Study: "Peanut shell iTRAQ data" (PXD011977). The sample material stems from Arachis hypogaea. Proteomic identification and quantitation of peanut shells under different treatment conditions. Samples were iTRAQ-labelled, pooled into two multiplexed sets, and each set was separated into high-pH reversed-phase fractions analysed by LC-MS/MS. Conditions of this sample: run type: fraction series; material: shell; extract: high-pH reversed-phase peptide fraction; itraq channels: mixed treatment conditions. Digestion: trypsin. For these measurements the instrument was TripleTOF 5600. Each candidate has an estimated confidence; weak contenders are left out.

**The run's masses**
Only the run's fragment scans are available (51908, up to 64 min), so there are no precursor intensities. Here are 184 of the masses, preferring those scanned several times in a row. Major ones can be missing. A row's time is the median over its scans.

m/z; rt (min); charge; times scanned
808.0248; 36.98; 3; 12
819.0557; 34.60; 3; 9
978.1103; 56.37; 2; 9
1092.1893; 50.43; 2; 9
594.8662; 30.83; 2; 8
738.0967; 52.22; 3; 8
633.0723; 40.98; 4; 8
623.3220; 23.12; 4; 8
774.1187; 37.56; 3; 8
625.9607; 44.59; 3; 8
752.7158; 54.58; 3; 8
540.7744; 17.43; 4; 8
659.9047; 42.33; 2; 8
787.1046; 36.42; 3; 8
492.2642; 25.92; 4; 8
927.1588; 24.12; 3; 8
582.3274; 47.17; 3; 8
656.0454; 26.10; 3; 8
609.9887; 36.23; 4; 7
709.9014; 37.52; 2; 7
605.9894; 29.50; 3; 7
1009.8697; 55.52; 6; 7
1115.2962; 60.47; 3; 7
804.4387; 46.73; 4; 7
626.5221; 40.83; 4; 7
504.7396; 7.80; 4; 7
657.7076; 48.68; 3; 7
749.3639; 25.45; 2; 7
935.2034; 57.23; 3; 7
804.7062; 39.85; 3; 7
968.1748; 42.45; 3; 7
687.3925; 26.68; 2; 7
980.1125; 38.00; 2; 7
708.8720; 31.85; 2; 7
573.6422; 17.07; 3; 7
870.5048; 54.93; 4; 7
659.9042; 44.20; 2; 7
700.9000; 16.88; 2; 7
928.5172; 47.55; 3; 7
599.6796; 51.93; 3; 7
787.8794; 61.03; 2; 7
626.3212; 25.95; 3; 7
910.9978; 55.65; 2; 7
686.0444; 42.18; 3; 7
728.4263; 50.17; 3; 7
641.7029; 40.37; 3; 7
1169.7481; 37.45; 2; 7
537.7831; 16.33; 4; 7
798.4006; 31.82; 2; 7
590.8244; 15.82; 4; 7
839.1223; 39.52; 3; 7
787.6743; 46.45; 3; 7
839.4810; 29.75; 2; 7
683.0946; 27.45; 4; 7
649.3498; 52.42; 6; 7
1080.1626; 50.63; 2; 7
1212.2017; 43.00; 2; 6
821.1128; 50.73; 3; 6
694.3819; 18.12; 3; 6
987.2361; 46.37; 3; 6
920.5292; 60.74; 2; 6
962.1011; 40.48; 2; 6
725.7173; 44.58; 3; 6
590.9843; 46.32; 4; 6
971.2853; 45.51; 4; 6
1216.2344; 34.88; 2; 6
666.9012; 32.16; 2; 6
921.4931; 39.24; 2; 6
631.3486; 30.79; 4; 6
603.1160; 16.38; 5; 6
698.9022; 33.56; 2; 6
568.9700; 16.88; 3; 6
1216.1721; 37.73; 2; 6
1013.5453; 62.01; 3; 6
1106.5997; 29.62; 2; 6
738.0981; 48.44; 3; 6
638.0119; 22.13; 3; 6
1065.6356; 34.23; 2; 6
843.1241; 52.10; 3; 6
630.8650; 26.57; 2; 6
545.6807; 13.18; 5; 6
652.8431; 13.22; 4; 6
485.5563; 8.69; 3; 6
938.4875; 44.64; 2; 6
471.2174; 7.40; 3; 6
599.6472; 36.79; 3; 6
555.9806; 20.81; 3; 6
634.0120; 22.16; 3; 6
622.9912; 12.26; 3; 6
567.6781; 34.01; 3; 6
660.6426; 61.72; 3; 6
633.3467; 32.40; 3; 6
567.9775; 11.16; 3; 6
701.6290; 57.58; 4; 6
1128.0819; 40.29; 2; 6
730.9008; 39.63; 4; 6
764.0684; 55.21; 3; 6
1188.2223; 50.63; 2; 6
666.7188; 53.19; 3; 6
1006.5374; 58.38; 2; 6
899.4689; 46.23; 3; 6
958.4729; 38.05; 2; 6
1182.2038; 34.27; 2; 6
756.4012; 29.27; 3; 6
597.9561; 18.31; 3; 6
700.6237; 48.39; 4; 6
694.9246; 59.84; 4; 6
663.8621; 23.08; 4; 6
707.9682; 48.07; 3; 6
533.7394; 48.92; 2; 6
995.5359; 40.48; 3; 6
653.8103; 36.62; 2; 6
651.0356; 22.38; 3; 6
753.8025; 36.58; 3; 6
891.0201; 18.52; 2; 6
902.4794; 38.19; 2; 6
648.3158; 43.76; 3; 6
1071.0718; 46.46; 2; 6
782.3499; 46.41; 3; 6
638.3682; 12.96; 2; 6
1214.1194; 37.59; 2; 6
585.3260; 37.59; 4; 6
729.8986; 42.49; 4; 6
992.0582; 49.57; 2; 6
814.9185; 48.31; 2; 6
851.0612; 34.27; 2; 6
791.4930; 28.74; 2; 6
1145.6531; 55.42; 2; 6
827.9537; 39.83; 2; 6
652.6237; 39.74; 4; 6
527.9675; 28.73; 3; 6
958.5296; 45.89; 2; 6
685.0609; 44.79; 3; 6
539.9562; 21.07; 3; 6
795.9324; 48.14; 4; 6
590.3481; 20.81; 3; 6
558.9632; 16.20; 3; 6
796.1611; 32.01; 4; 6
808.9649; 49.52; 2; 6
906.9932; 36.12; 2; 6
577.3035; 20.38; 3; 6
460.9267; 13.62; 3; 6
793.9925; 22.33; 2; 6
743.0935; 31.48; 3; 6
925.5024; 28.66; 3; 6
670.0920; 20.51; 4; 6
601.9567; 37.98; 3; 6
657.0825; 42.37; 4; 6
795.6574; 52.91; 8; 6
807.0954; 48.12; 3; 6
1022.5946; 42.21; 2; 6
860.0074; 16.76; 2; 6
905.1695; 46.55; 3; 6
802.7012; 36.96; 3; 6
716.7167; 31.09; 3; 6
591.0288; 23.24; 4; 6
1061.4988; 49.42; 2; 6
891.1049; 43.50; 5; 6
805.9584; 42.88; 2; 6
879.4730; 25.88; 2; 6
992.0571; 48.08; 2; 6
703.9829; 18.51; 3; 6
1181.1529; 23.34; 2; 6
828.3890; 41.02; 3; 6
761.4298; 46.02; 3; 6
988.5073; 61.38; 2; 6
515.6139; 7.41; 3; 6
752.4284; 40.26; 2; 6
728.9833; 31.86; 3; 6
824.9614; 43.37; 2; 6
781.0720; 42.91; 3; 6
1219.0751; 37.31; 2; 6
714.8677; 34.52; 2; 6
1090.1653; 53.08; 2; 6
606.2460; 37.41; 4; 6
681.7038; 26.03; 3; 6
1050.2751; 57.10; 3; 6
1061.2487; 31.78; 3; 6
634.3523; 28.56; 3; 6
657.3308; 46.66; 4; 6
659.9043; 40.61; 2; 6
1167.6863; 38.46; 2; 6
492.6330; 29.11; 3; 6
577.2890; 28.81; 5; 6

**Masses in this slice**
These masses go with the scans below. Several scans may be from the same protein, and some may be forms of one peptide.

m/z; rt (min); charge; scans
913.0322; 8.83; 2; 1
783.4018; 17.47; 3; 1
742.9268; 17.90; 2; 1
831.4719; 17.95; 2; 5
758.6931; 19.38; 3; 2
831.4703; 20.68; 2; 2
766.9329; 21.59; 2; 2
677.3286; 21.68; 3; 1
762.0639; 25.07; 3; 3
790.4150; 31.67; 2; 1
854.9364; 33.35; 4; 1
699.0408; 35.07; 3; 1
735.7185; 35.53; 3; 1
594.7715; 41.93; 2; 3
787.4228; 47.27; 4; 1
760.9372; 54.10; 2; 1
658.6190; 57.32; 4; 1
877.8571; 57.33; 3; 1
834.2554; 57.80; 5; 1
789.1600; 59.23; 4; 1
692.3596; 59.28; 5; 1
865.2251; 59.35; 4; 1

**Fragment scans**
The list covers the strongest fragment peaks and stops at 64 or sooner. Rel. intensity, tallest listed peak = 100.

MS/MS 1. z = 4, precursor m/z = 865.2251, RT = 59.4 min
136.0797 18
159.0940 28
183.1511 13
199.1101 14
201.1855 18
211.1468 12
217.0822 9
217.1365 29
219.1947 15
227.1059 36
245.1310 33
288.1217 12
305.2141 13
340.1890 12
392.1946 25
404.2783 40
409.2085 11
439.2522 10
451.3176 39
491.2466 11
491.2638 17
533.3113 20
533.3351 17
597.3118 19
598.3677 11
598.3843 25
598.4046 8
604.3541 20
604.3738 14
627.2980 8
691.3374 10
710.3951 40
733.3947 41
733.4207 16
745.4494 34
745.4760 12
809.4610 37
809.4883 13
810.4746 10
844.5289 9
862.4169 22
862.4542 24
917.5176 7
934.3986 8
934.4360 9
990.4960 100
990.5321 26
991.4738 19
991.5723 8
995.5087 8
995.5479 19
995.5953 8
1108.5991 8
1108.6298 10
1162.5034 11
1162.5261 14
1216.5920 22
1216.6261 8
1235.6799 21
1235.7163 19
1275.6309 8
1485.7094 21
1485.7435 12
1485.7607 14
Peaks accounted for: int(PFF) (392.1946) | b1 (404.2783) | y1 (451.3176) | int(VPFF) (491.2638) | b2 (533.3113) | y2 (598.3843) | b3 (604.3541) | int(PEISEA) (627.2980) | b4 (733.3947) | y3 (745.4494) | y4 (844.5289) | b5 (862.4542) | b6 (990.4960) | y5 (991.5723) | b8 (1216.5920) | y7 (1235.7163)
Best match: [iTRAQ8plex]-VEAEEQPEISEAYSVSAVPFFVFFK[iTRAQ8plex]
Assignment confidence: near certain
From: Thioredoxin domain-containing protein (Ahy_B03g063225, A0A444ZWJ4)
Probably mixed in: [iTRAQ8plex]-YELVWIPILDLNEAESTQR/3 at m/z 865.15, with b2 (597.3118) | y6 (691.3374) | b3 (710.3951) | b4 (809.4610) | b5 (995.5479) | b6 (1108.6298) | y10 (1162.5261) | y13 (1485.7435)

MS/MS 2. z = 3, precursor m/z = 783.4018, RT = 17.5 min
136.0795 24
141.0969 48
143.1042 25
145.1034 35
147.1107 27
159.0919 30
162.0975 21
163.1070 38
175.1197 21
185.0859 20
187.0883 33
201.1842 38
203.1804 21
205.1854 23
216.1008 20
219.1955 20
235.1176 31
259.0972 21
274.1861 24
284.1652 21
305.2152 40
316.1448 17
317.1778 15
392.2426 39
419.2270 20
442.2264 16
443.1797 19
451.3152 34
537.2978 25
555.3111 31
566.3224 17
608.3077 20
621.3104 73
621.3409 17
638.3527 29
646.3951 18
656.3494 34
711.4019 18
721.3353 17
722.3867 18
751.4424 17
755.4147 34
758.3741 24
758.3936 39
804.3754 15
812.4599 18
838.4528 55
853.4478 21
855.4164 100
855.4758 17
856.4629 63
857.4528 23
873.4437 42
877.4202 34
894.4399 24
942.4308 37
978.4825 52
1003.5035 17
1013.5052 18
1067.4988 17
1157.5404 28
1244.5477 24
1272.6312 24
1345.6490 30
Peaks accounted for: y1 (175.1197) | b1 (392.2426) | b2-H2O (537.2978) | b2 (555.3111) | y6 (621.3104) | b3-H2O (638.3527) | b3 (656.3494) | b4 (755.4147) | y7 (758.3741) | b5-H2O (838.4528) | y8 (855.4164) | b5 (856.4629) | y10 (1013.5052) | y12 (1157.5404) | y14 (1345.6490)
Best match: [iTRAQ8plex]-SYTVTFTSSGASPHGNAFGR
Assignment confidence: near certain
From: Subtilisin-like protease SBT1.7 (Ahy_A01g003473, A0A445ETI5)

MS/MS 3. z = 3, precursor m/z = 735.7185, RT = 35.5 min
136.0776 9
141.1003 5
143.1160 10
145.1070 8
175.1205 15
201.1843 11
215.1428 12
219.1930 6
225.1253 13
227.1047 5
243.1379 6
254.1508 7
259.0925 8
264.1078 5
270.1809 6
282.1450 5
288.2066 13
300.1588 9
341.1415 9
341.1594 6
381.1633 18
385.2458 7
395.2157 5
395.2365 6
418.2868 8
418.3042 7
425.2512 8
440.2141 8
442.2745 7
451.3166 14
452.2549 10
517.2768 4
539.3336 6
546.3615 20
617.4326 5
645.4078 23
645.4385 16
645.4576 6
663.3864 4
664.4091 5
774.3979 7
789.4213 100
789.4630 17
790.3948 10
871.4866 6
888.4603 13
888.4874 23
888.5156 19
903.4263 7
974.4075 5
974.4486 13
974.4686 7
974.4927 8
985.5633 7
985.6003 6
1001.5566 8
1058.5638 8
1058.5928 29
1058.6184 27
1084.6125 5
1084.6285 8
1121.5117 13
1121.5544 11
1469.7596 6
Peaks accounted for: y1 (175.1205) | y2 (288.2066) | b1 (418.3042) | y4 (517.2768) | b2 (546.3615) | a3 (617.4326) | b3 (645.4385) | y7 (903.4263) | y8 (974.4486) | b6 (985.5633) | b7 (1084.6285) | y9 (1121.5117)
Best match: [iTRAQ8plex]-LQVPENVFAEEQNDLR
Assignment confidence: near certain
From: PsbP C-terminal domain-containing protein (Ahy_A02g009631, A0A445EHP2)

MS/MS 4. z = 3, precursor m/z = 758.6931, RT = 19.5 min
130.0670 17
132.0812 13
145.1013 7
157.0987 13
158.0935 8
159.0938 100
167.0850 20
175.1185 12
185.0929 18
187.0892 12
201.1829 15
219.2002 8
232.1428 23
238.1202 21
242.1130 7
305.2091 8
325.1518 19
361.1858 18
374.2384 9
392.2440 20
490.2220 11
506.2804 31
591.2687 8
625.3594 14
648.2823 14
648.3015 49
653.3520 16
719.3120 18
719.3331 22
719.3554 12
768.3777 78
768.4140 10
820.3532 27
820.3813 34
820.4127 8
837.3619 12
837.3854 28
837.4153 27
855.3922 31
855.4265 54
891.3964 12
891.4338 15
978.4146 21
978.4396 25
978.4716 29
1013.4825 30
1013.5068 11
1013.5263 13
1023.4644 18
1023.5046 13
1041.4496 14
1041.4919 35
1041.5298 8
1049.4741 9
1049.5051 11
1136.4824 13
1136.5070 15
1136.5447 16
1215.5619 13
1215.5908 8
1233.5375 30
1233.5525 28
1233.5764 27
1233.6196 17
Peaks accounted for: int(PS-CO) (157.0987) | y1-NH3 (158.0935) | imm. W (159.0938) | y1 (175.1185) | int(PS) (185.0929) | y2 (232.1428) | y3 (361.1858) | b1 (392.2440) | y4 (490.2220) | b2 (506.2804) | y5 (591.2687) | a3 (625.3594) | y6 (648.3015) | b3 (653.3520) | y7 (719.3331) | b4 (768.3777) | y8 (820.3813) | b5-H2O (837.4153) | b5 (855.4265) | y9 (891.4338) | y10 (978.4396) | b6-H2O (1023.4644) | b6 (1041.4919) | y11 (1049.4741) | y12 (1136.5070) | y13-H2O (1215.5619) | y13 (1233.5764)
Best match: [iTRAQ8plex]-SNFDSWPSASATAGTEEGR
Assignment confidence: near certain
From: HP domain-containing protein (Ahy_A03g015563, A0A445E0T2)

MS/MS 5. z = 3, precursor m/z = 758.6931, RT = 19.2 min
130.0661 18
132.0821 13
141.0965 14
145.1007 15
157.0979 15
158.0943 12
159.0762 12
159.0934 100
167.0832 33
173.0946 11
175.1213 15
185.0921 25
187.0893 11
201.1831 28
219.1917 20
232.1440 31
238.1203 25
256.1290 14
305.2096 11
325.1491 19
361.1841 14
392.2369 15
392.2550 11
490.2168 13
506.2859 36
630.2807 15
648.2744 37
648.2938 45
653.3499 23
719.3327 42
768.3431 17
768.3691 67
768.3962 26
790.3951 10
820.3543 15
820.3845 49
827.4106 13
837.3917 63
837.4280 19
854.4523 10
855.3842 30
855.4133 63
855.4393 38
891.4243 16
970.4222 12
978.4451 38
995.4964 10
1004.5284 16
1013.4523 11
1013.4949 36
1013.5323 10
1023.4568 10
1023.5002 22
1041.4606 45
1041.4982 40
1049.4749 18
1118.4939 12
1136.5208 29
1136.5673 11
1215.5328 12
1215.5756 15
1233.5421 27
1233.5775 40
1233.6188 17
The same precursor as scan 4 and at about the same time. The peaks in common include scan 4's y6, y7, y8, y9, y10, y11, y12 and y13.
Peaks accounted for: int(PS-CO) (157.0979) | y1-NH3 (158.0943) | int(SA) (159.0762) | imm. W (159.0934) | int(PS-H2O) (167.0832) | y1 (175.1213) | int(PS) (185.0921) | y2 (232.1440) | int(PSA-H2O) (238.1203) | int(PSA) (256.1290) | y3 (361.1841) | b1 (392.2369) | y4 (490.2168) | b2 (506.2859) | y6-H2O (630.2807) | y6 (648.2938) | b3 (653.3499) | y7 (719.3327) | b4 (768.3962) | y8 (820.3845) | b5-H2O (837.3917) | b5 (855.4133) | y9 (891.4243) | y10 (978.4451) | a6 (1013.4949) | b6-H2O (1023.5002) | b6 (1041.4982) | y11 (1049.4749) | y12-H2O (1118.4939) | y12 (1136.5208) | y13-H2O (1215.5756) | y13 (1233.5775)
Best match: [iTRAQ8plex]-SNFDSWPSASATAGTEEGR
Assignment confidence: near certain
From: HP domain-containing protein (Ahy_A03g015563, A0A445E0T2)

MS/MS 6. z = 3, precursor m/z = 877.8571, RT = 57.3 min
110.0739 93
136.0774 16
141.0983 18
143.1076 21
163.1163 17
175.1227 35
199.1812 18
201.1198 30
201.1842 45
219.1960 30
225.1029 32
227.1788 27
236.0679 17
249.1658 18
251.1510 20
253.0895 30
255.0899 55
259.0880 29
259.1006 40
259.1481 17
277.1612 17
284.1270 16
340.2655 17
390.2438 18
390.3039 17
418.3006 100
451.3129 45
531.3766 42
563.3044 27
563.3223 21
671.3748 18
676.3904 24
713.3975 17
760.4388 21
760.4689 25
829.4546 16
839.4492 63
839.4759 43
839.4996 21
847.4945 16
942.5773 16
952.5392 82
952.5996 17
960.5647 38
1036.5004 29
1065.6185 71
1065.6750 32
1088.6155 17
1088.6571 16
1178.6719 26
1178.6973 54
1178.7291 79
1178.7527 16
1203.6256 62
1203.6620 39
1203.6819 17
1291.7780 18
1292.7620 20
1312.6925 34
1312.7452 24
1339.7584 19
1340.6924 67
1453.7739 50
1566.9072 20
Peaks accounted for: imm. H (110.0739) | imm. Y (136.0774) | int(SL) (201.1198) | int(DH) (253.0895) | a1 (390.3039) | b1 (418.3006) | b2 (531.3766) | y5 (563.3223) | y6 (676.3904) | b4 (760.4388) | b5-H2O (829.4546) | y7 (839.4492) | b5 (847.4945) | y8 (952.5392) | b6 (960.5647) | y9 (1065.6185) | b7 (1088.6155) | b18++ (1178.6719) | y10 (1178.7291) | b8 (1203.6620) | y11 (1291.7780) | b9 (1340.6924) | b10 (1453.7739) | b11 (1566.9072)
Best match: [iTRAQ8plex]-LINDSLQDHLLLLYLSSITR
Assignment confidence: near certain
From: Eukaryotic translation initiation factor 3 subunit F (Ahy_A10g049714, A0A444X2Q0)

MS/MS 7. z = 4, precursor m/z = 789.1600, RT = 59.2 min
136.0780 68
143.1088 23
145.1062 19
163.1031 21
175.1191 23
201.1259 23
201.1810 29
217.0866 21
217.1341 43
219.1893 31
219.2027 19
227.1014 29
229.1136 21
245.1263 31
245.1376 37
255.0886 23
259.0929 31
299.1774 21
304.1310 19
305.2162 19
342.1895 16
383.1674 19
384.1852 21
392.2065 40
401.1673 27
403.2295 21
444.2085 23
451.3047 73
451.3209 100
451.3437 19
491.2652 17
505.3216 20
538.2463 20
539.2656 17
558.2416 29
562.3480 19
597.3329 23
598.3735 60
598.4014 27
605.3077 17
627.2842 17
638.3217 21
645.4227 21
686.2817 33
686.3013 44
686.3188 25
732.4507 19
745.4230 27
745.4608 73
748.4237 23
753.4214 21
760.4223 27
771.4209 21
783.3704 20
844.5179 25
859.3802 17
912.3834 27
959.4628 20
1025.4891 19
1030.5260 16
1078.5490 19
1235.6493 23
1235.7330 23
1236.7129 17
Relative to scan 1, the neutral mass is about 304.26 Da lighter. Recurring here: scan 1's y1, y3, y4 and y7.
Peaks accounted for: imm. Y (136.0780) | a2 (201.1259) | cleaved tag (305.2162) | y1 (451.3209) | int(VPFF) (491.2652) | b5 (558.2416) | b6 (686.3013) | y3 (745.4608) | y4 (844.5179) | b8 (912.3834) | b9 (1025.4891) | y7 (1235.7330)
Best match: VEAEEQPEISEAYSVSAVPFFVFFK[iTRAQ8plex]
Assignment confidence: very likely
From: Thioredoxin domain-containing protein (Ahy_B03g063225, A0A444ZWJ4)

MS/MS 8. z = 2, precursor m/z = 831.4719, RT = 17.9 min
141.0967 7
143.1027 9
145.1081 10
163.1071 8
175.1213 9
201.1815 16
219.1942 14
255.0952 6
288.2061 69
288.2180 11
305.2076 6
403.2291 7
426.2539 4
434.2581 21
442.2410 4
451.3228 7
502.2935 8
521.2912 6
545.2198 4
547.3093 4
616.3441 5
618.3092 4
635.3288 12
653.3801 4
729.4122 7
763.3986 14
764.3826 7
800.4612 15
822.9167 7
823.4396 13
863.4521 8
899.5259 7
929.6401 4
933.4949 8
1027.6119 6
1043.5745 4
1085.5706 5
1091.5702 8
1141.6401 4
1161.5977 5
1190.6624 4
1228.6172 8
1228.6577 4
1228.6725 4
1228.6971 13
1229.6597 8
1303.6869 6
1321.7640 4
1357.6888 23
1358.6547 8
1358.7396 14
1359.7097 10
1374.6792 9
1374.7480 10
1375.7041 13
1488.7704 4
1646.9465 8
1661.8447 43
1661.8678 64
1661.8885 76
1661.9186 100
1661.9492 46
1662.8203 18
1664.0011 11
Peaks accounted for: y1 (175.1213) | y2 (288.2061) | y3 (403.2291) | b1 (434.2581) | y4 (502.2935) | b2 (521.2912) | y5 (616.3441) | b3-NH3 (618.3092) | b3 (635.3288) | y6 (729.4122) | b4 (763.3986) | y7 (800.4612) | y8 (899.5259) | b6 (933.4949) | y10 (1141.6401) | y11 (1228.6577) | b10-NH3 (1357.6888) | parent (1661.9186)
Best match: [iTRAQ8plex]-ESNQVALNVDLR
Assignment confidence: near certain
From: type I protein arginine methyltransferase (Ahy_A04g020799, A0A445DIK1)

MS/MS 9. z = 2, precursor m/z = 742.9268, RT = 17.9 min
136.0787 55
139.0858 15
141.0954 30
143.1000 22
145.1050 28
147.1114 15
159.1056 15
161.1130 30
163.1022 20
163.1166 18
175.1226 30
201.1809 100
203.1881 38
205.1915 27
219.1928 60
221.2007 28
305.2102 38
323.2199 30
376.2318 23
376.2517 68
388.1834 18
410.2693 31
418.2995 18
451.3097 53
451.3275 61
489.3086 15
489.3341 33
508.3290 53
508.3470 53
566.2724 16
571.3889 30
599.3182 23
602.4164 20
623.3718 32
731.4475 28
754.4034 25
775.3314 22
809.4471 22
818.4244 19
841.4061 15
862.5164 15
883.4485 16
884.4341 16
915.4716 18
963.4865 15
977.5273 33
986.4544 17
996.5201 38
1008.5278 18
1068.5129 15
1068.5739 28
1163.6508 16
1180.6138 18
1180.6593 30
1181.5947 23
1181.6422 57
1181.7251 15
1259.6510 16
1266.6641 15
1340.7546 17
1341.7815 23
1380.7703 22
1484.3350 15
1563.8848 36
Peaks accounted for: cleaved tag (305.2102) | b1 (376.2517) | y1 (451.3097) | b2 (489.3341) | y2 (508.3470) | b3 (602.4164) | y3 (623.3718) | b4 (731.4475) | y4 (754.4034) | b5 (862.5164) | y5 (883.4485) | b6 (977.5273) | y6 (996.5201)
Best match: [iTRAQ8plex]-ALLEMN[Deamidated]GK[iTRAQ8plex]
Assignment confidence: near certain
From: Polyadenylate-binding protein (Ahy_B10g103251, A0A444X3D0)

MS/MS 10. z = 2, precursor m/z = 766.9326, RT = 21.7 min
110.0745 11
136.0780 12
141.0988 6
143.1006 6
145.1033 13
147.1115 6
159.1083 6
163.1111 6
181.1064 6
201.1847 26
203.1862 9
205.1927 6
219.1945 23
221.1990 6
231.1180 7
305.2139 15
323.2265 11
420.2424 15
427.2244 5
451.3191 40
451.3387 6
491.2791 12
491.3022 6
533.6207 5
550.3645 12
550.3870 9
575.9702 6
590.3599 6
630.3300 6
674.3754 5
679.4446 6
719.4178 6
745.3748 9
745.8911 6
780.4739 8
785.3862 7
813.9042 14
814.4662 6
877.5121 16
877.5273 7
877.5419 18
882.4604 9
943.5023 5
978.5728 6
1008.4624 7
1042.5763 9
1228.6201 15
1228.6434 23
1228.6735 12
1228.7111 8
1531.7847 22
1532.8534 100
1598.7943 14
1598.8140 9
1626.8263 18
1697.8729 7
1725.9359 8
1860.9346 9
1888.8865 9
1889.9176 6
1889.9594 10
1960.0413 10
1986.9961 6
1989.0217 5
Peaks accounted for: imm. Y (136.0780) | cleaved tag (305.2139) | y1 (451.3191) | b2 (590.3599) | y4 (814.4662) | b4 (882.4604) | y5 (943.5023) | y6 (1042.5763) | parent (1532.8534)
Best match: [iTRAQ8plex]-WVEYAEK[iTRAQ8plex]
Assignment confidence: very likely
From: NADH dehydrogenase [ubiquinone] 1 alpha subcomplex subunit 12 (Ahy_B04g070028, A0A444ZEB4)

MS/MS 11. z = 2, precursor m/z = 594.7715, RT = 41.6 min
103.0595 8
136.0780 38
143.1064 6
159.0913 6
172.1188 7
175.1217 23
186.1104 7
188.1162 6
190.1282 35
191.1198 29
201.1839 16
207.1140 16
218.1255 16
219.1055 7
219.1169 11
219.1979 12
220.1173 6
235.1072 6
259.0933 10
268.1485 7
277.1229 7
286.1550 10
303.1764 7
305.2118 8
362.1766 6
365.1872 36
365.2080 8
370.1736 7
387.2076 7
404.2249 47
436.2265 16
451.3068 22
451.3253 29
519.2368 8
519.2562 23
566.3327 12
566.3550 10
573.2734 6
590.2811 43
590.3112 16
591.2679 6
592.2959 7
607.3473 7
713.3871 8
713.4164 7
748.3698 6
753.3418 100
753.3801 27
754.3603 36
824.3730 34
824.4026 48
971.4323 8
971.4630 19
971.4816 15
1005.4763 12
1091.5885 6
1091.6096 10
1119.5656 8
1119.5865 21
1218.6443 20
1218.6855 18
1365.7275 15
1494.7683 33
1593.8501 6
Peaks accounted for: none made
Best match: no reliable match

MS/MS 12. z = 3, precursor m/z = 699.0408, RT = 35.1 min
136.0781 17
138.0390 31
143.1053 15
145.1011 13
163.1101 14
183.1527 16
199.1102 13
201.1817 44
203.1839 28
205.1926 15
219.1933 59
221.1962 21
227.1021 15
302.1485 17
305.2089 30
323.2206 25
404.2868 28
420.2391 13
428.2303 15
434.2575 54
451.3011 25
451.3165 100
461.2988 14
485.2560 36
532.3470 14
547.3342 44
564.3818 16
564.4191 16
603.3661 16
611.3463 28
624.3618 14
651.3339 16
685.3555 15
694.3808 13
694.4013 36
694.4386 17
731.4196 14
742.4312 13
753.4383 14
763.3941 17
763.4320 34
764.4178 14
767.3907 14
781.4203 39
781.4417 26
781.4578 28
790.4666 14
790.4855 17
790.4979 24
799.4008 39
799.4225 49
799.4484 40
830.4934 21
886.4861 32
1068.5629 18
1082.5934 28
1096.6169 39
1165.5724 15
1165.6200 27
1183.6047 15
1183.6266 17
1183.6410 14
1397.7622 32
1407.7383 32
Peaks accounted for: int(PFG) (302.1485) | cleaved tag (305.2089) | b1 (434.2575) | y1 (451.3165) | b2 (547.3342) | y2 (611.3463) | b3 (694.4013) | a4 (753.4383) | b4-H2O (763.4320) | y4-H2O (781.4203) | b4 (781.4417) | y4 (799.4225) | b7 (1082.5934) | b8-H2O (1165.6200) | b8 (1183.6266) | b10 (1397.7622)
Best match: [iTRAQ8plex]-ELFSPFGTITSC[Carbamidomethyl]K[iTRAQ8plex]
Assignment confidence: near certain
From: Polyadenylate-binding protein (Ahy_B10g103251, A0A444X3D0)

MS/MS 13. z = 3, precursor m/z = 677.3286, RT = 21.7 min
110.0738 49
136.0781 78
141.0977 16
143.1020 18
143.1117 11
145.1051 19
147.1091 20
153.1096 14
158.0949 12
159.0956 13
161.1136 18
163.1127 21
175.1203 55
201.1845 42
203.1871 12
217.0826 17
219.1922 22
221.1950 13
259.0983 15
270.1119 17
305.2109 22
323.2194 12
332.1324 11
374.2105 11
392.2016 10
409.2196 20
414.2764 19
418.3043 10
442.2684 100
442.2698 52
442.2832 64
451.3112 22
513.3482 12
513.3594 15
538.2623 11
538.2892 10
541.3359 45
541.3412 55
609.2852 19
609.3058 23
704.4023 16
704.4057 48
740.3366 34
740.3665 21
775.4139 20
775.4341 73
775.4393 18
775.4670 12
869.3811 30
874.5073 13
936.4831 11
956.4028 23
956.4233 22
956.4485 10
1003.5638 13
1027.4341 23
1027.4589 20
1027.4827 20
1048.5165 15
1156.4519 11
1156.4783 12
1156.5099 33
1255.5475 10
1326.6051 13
Peaks accounted for: imm. H (110.0738) | imm. Y (136.0781) | y1-NH3 (158.0949) | y1 (175.1203) | cleaved tag (305.2109) | y3 (409.2196) | a1 (414.2764) | b1 (442.2698) | a2 (513.3482) | y4 (538.2623) | b2 (541.3412) | y5 (609.3058) | b3 (704.4023) | y6 (740.3366) | b4 (775.4393) | y7 (869.3811) | b5 (874.5073) | y8 (956.4233) | b6 (1003.5638) | y9 (1027.4589) | y10 (1156.4783) | y11 (1255.5475) | y12 (1326.6051)
Best match: [iTRAQ8plex]-HVYAVEASEMAEYAR
Assignment confidence: near certain
From: type I protein arginine methyltransferase (Ahy_A04g020799, A0A445DIK1)

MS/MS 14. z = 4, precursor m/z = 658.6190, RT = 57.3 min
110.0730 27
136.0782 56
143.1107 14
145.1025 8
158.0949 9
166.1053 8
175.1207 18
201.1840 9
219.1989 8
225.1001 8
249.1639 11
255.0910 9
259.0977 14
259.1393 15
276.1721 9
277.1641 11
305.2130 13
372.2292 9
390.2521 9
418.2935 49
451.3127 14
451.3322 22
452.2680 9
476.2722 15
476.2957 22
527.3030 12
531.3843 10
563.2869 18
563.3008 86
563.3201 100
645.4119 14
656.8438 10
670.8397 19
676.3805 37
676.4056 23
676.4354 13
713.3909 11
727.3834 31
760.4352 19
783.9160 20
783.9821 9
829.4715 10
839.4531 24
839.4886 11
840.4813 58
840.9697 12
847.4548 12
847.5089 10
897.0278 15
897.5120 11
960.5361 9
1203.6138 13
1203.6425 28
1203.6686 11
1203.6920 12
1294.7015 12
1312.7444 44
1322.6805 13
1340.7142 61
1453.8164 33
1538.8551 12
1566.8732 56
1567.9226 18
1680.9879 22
Same neutral mass as scan 6, in a different charge state and at about the same time. Recurring here: that scan's b1, b2, b8, b9, b11, y5, y6 and y7.
Peaks accounted for: imm. H (110.0730) | imm. Y (136.0782) | y1-NH3 (158.0949) | y1 (175.1207) | y2-NH3 (259.1393) | y2 (276.1721) | cleaved tag (305.2130) | y3-NH3 (372.2292) | b1 (418.2935) | b2 (531.3843) | y5 (563.3201) | b3 (645.4119) | y6 (676.4056) | b5-H2O (829.4715) | y7 (839.4531) | b12++ (840.4813) | b13++ (897.0278) | b8 (1203.6425) | b9-H2O (1322.6805) | b9 (1340.7142) | b10 (1453.8164) | b11 (1566.8732)
Best match: [iTRAQ8plex]-LINDSLQDHLLLLYLSSITR
Assignment confidence: near certain
From: Eukaryotic translation initiation factor 3 subunit F (Ahy_A10g049714, A0A444X2Q0)

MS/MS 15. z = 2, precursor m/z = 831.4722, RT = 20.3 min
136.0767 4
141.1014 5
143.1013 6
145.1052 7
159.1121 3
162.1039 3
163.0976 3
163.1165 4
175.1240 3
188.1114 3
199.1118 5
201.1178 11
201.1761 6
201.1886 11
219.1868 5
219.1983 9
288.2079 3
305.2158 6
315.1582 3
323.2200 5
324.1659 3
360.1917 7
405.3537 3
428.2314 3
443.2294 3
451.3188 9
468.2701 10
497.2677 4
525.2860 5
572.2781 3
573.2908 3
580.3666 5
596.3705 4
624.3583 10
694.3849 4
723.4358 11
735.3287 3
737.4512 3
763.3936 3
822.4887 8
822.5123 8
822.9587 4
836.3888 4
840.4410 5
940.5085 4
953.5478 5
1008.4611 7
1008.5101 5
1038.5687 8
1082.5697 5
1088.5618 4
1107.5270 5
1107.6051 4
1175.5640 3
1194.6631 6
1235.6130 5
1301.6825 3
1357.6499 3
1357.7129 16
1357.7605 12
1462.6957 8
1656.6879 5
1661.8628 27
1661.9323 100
Peaks accounted for: imm. Y (136.0767) | y1 (451.3188) | b1 (468.2701) | y2 (580.3666) | a3 (596.3705) | b3 (624.3583) | b4 (723.4358) | b5 (822.5123) | parent-NH3++ (822.9587) | y4 (840.4410) | b6 (953.5478) | y6 (1038.5687) | b7 (1082.5697) | y8 (1194.6631) | parent (1661.9323)
Best match: [iTRAQ8plex]-YGVVVMEEK[iTRAQ8plex]
Assignment confidence: near certain
From: mannose-1-phosphate guanylyltransferase (Ahy_A07g032032, A0A444YCY5)

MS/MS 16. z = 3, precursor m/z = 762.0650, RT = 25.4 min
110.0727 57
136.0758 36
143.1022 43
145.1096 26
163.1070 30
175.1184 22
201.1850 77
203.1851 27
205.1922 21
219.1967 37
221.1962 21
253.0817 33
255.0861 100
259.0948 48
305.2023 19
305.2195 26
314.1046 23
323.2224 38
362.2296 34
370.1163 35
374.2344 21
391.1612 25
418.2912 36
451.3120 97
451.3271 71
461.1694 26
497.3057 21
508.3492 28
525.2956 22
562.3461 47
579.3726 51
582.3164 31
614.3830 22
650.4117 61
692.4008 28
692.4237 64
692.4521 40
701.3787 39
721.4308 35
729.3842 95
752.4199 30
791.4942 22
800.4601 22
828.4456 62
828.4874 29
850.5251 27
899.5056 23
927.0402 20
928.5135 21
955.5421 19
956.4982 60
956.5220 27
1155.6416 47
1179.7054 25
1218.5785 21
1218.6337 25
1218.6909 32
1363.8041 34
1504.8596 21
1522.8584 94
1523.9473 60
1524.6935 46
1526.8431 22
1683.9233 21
Peaks accounted for: imm. Y (136.0758) | b1 (362.2296) | int(QFD) (391.1612) | y1 (451.3120) | a2 (497.3057) | b2 (525.2956) | y2-NH3 (562.3461) | y2 (579.3726) | b3 (582.3164) | y3 (650.4117) | b4 (729.3842) | a5 (800.4601) | b5 (828.4456) | a6 (928.5135) | b6 (956.5220) | b8 (1218.6337)
Best match: [iTRAQ8plex]-GYGFVQFDSEEAAQK[iTRAQ8plex]
Assignment confidence: near certain
From: Polyadenylate-binding protein (Ahy_B10g103251, A0A444X3D0)

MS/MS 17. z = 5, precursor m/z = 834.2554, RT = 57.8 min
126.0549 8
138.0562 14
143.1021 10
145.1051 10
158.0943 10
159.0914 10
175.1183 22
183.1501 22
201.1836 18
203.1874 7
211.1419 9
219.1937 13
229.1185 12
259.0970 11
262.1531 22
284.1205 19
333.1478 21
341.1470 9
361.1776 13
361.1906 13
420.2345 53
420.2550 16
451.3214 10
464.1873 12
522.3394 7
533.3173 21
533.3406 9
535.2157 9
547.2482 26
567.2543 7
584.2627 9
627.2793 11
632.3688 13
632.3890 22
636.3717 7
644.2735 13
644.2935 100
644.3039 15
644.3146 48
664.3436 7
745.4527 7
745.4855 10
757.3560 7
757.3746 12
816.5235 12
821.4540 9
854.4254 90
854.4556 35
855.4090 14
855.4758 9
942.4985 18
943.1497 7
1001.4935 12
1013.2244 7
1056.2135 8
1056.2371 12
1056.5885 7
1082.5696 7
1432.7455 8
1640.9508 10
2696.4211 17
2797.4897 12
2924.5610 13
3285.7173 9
Peaks accounted for: y1-NH3 (158.0943) | y1 (175.1183) | int(PGE) (284.1205) | int(PGEG) (341.1470) | y3 (361.1776) | b1 (420.2345) | b2 (533.3173) | y5 (547.2482) | y6-NH3 (627.2793) | b3 (632.3890) | y6 (644.3039) | b4 (745.4855) | y7 (757.3746) | b5 (816.5235) | y8 (854.4254) | b24+++ (942.4985) | y9 (1001.4935) | b26+++ (1013.2244) | b27+++ (1056.2371) | b13 (1640.9508) | b23 (2696.4211) | b25 (2924.5610)
Best match: [iTRAQ8plex]-DIVLALATNRPGDLDSAVADRIDEVLEFPLPGEGER
Assignment confidence: very likely
From: AAA+ ATPase domain-containing protein (Ahy_B03g067605, A0A445A7B0)

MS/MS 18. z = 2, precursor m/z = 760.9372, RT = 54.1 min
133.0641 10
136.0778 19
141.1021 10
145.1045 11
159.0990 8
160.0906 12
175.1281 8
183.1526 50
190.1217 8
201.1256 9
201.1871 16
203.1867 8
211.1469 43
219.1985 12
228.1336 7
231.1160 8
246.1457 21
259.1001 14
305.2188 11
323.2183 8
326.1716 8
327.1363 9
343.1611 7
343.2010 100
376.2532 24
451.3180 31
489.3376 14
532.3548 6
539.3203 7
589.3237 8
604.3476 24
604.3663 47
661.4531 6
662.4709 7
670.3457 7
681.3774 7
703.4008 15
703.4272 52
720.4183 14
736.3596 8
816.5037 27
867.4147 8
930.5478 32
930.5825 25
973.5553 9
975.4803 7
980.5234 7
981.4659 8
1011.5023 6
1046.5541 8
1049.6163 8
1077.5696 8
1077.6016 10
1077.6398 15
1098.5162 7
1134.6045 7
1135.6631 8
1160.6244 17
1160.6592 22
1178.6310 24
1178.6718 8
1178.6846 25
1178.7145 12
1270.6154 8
Peaks accounted for: y1 (133.0641) | y2-H2O (228.1336) | y2 (246.1457) | y3-NH3 (326.1716) | y3 (343.2010) | b1 (376.2532) | b2 (489.3376) | b3 (604.3663) | b4 (703.4272) | b5 (816.5037) | b6 (930.5478) | b7 (1077.6398) | b8-H2O (1160.6592) | b8 (1178.6718)
Best match: [iTRAQ8plex]-ALDVLNFTPLN
Assignment confidence: very likely
From: Polyadenylate-binding protein (Ahy_B10g103251, A0A444X3D0)

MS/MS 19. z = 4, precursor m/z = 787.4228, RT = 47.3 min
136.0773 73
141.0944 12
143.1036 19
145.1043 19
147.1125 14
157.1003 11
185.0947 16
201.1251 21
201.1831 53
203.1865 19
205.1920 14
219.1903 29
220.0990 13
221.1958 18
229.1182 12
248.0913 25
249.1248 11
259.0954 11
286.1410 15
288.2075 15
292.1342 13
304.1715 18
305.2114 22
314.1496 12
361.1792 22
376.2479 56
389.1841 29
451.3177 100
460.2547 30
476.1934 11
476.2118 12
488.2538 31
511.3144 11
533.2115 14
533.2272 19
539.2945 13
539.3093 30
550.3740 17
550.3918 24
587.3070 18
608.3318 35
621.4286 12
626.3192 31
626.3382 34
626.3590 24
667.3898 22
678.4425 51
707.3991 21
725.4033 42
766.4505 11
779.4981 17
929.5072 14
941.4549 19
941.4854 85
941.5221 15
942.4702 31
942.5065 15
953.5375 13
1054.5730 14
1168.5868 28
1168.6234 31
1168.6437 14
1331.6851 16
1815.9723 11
Peaks accounted for: imm. Y (136.0773) | int(VT) (201.1251) | int(DL) (229.1182) | cleaved tag (305.2114) | b1 (376.2479) | int(PSFG) (389.1841) | y1 (451.3177) | a2 (511.3144) | b2 (539.3093) | y2 (550.3918) | b3-H2O (608.3318) | y3 (621.4286) | b3 (626.3382) | y4 (678.4425) | b4-H2O (707.3991) | b4 (725.4033) | y5 (779.4981) | b6 (941.4854) | b7 (1054.5730) | b8 (1168.6234) | b9 (1331.6851) | y15 (1815.9723)
Best match: [iTRAQ8plex]-AYSVTDLNYPSFGVVFESSTGAVK[iTRAQ8plex]
Assignment confidence: near certain
From: Subtilisin-like protease SBT1.7 (Ahy_A01g003473, A0A445ETI5)

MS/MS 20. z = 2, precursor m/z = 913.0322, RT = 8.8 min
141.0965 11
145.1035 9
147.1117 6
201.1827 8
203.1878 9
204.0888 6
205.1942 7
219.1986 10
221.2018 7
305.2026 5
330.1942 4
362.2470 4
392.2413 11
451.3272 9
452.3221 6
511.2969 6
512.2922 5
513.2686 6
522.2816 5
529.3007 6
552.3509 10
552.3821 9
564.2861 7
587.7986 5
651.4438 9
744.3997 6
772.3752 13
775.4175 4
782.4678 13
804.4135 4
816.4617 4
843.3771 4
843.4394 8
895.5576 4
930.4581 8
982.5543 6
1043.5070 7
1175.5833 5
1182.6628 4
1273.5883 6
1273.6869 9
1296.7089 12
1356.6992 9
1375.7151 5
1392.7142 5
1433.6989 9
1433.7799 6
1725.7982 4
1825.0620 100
Peaks accounted for: b1 (392.2413) | b2-H2O (511.2969) | b8-H2O++ (513.2686) | b8++ (522.2816) | b2 (529.3007) | b9++ (587.7986) | y3 (651.4438) | b5 (772.3752) | y4 (782.4678) | b6 (843.4394) | y5 (895.5576) | b7 (930.4581) | y8 (1182.6628) | y10 (1296.7089) | b11-H2O (1356.6992) | y11 (1433.7799)
Best match: [iTRAQ8plex]-SHGGEASIMVTK[iTRAQ8plex]
Assignment confidence: near certain
From: mannose-1-phosphate guanylyltransferase (Ahy_A07g032032, A0A444YCY5)

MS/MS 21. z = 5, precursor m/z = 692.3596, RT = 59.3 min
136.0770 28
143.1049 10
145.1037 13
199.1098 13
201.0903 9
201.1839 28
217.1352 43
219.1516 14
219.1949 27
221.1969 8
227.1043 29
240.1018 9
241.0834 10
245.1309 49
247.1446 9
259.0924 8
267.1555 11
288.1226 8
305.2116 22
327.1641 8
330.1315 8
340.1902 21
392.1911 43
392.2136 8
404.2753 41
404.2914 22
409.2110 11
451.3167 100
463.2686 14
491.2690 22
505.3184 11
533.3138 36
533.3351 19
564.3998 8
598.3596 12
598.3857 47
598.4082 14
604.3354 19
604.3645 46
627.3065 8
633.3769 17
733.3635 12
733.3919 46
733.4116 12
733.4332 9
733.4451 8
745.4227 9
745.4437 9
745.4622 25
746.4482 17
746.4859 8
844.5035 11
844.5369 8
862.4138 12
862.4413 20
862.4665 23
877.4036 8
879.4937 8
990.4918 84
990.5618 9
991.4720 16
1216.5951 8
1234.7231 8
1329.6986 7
The same neutral mass as scan 1, at another charge and at about the same time. Recurring here: scan 1's b4, b5, b6, b8, y1, y2, y3 and y4.
Peaks accounted for: imm. Y (136.0770) | cleaved tag (305.2116) | int(EAE) (330.1315) | b1 (404.2753) | y1 (451.3167) | b2 (533.3138) | y2 (598.3857) | b3 (604.3645) | b4 (733.4116) | y3 (745.4622) | y4 (844.5369) | b5 (862.4413) | b6 (990.4918) | b8 (1216.5951) | b9 (1329.6986)
Best match: [iTRAQ8plex]-VEAEEQPEISEAYSVSAVPFFVFFK[iTRAQ8plex]
Assignment confidence: near certain
From: Thioredoxin domain-containing protein (Ahy_B03g063225, A0A444ZWJ4)

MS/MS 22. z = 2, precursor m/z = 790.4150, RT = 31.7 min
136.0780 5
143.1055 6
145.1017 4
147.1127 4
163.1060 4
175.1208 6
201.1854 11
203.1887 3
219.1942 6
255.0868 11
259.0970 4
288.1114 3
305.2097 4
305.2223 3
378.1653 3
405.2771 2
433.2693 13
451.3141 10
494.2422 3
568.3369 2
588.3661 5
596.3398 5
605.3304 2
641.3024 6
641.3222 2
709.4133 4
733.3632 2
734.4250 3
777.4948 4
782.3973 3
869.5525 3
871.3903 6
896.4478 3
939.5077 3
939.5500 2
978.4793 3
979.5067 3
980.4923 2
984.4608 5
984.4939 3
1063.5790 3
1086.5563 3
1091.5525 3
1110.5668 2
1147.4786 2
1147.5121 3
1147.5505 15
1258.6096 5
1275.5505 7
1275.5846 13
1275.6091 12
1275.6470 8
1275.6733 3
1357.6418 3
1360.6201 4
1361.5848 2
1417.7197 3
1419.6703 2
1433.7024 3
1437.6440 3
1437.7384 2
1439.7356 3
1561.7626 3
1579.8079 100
Peaks accounted for: imm. Y (136.0780) | y1 (175.1208) | cleaved tag (305.2097) | a1 (405.2771) | b1 (433.2693) | y4 (494.2422) | a2 (568.3369) | b2 (596.3398) | y5 (641.3024) | b3 (709.4133) | y7 (871.3903) | b5 (939.5077) | y8 (984.4939) | b6 (1086.5563) | y9 (1147.5505) | parent (1579.8079)
Best match: [iTRAQ8plex]-QYLTEFMSTR
Assignment confidence: near certain
From: PsbP C-terminal domain-containing protein (Ahy_A02g009631, A0A445EHP2)

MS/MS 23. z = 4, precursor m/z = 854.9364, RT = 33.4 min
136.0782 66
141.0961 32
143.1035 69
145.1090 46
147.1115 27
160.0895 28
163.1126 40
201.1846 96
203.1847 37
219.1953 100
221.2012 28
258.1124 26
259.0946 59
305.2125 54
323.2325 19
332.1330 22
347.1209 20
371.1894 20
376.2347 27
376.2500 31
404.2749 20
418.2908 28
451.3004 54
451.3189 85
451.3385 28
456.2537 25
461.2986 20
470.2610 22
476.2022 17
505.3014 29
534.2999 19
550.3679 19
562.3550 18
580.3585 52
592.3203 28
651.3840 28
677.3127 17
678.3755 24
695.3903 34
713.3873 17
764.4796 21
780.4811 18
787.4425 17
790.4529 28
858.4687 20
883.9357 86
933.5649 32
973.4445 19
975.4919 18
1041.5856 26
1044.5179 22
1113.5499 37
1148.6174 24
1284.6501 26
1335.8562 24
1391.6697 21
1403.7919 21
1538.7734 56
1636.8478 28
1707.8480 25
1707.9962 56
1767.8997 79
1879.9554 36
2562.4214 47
Peaks accounted for: imm. Y (136.0782) | cleaved tag (305.2125) | int(SSGD) (347.1209) | b1 (376.2500) | y1 (451.3189) | b2 (505.3014) | y2-H2O (562.3550) | y2 (580.3585) | b3 (592.3203) | y3 (695.3903) | b13++ (883.9357) | b15-NH3++ (975.4919) | y6 (1044.5179) | b18++ (1113.5499) | b8 (1148.6174) | b11 (1538.7734) | b14 (1879.9554)
Best match: [iTRAQ8plex]-AESLEGTRFENIDLSSGDFADYDEK[iTRAQ8plex]
Assignment confidence: near certain
From: Uncharacterized protein (Ahy_B06g085859, A0A444YVZ1)

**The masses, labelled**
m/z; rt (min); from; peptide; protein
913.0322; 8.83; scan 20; [iTRAQ8plex]-SHGGEASIMVTK[iTRAQ8plex]; mannose-1-phosphate guanylyltransferase (A0A444YCY5)
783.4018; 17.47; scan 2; [iTRAQ8plex]-SYTVTFTSSGASPHGNAFGR; Subtilisin-like protease SBT1.7 (A0A445ETI5)
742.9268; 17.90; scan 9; [iTRAQ8plex]-ALLEMN[Deamidated]GK[iTRAQ8plex]; Polyadenylate-binding protein (A0A444X3D0)
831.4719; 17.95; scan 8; [iTRAQ8plex]-ESNQVALNVDLR; type I protein arginine methyltransferase (A0A445DIK1)
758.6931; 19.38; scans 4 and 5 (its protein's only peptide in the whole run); [iTRAQ8plex]-SNFDSWPSASATAGTEEGR; HP domain-containing protein (A0A445E0T2) (rests on one peptide)
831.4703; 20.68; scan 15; [iTRAQ8plex]-YGVVVMEEK[iTRAQ8plex]; mannose-1-phosphate guanylyltransferase (A0A444YCY5)
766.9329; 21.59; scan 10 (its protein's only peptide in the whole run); [iTRAQ8plex]-WVEYAEK[iTRAQ8plex]; NADH dehydrogenase [ubiquinone] 1 alpha subcomplex subunit 12 (A0A444ZEB4) (rests on one peptide)
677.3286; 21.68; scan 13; [iTRAQ8plex]-HVYAVEASEMAEYAR; type I protein arginine methyltransferase (A0A445DIK1)
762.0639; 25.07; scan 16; [iTRAQ8plex]-GYGFVQFDSEEAAQK[iTRAQ8plex]; Polyadenylate-binding protein (A0A444X3D0)
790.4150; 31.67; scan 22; [iTRAQ8plex]-QYLTEFMSTR; PsbP C-terminal domain-containing protein (A0A445EHP2)
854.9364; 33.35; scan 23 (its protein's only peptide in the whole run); [iTRAQ8plex]-AESLEGTRFENIDLSSGDFADYDEK[iTRAQ8plex]; Uncharacterized protein (A0A444YVZ1) (rests on one peptide)
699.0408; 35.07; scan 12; [iTRAQ8plex]-ELFSPFGTITSC[Carbamidomethyl]K[iTRAQ8plex]; Polyadenylate-binding protein (A0A444X3D0)
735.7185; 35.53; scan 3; [iTRAQ8plex]-LQVPENVFAEEQNDLR; PsbP C-terminal domain-containing protein (A0A445EHP2)
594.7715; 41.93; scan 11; unknown; -
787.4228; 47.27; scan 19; [iTRAQ8plex]-AYSVTDLNYPSFGVVFESSTGAVK[iTRAQ8plex]; Subtilisin-like protease SBT1.7 (A0A445ETI5)
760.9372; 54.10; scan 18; [iTRAQ8plex]-ALDVLNFTPLN; Polyadenylate-binding protein (A0A444X3D0)
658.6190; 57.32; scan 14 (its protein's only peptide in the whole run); [iTRAQ8plex]-LINDSLQDHLLLLYLSSITR; Eukaryotic translation initiation factor 3 subunit F (A0A444X2Q0) (rests on one peptide)
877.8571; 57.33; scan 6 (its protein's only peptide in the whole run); [iTRAQ8plex]-LINDSLQDHLLLLYLSSITR; Eukaryotic translation initiation factor 3 subunit F (A0A444X2Q0) (rests on one peptide)
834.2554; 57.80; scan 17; [iTRAQ8plex]-DIVLALATNRPGDLDSAVADRIDEVLEFPLPGEGER; AAA+ ATPase domain-containing protein (A0A445A7B0)
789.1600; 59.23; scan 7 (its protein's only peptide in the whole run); VEAEEQPEISEAYSVSAVPFFVFFK[iTRAQ8plex]; Thioredoxin domain-containing protein (A0A444ZWJ4) (rests on one peptide)
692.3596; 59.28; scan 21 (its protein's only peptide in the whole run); [iTRAQ8plex]-VEAEEQPEISEAYSVSAVPFFVFFK[iTRAQ8plex]; Thioredoxin domain-containing protein (A0A444ZWJ4) (rests on one peptide)
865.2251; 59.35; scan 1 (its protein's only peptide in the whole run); [iTRAQ8plex]-VEAEEQPEISEAYSVSAVPFFVFFK[iTRAQ8plex]; Thioredoxin domain-containing protein (A0A444ZWJ4) (rests on one peptide)

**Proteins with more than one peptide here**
- Scans 2 and 19: 2 peptides of Subtilisin-like protease SBT1.7 (Ahy_A01g003473, A0A445ETI5). These scans cover residues 651-674 and 717-736 of its 755 residues.
- Scans 3 and 22: 2 peptides of PsbP C-terminal domain-containing protein (Ahy_A02g009631, A0A445EHP2). These scans cover residues 168-177 and 249-264 of its 277 residues.
- Scans 8 and 13: 2 peptides of type I protein arginine methyltransferase (Ahy_A04g020799, A0A445DIK1). These scans cover residues 60-71 and 218-232 of its 550 residues.
- Scans 9, 12, 16 and 18: 4 peptides of Polyadenylate-binding protein (Ahy_B10g103251, A0A444X3D0). These scans cover residues 88-98, 160-174, 331-343 and 369-376 of its 652 residues.
- Scans 15 and 20: 2 peptides of mannose-1-phosphate guanylyltransferase (Ahy_A07g032032, A0A444YCY5). These scans cover residues 127-138 and 145-153 of its 361 residues.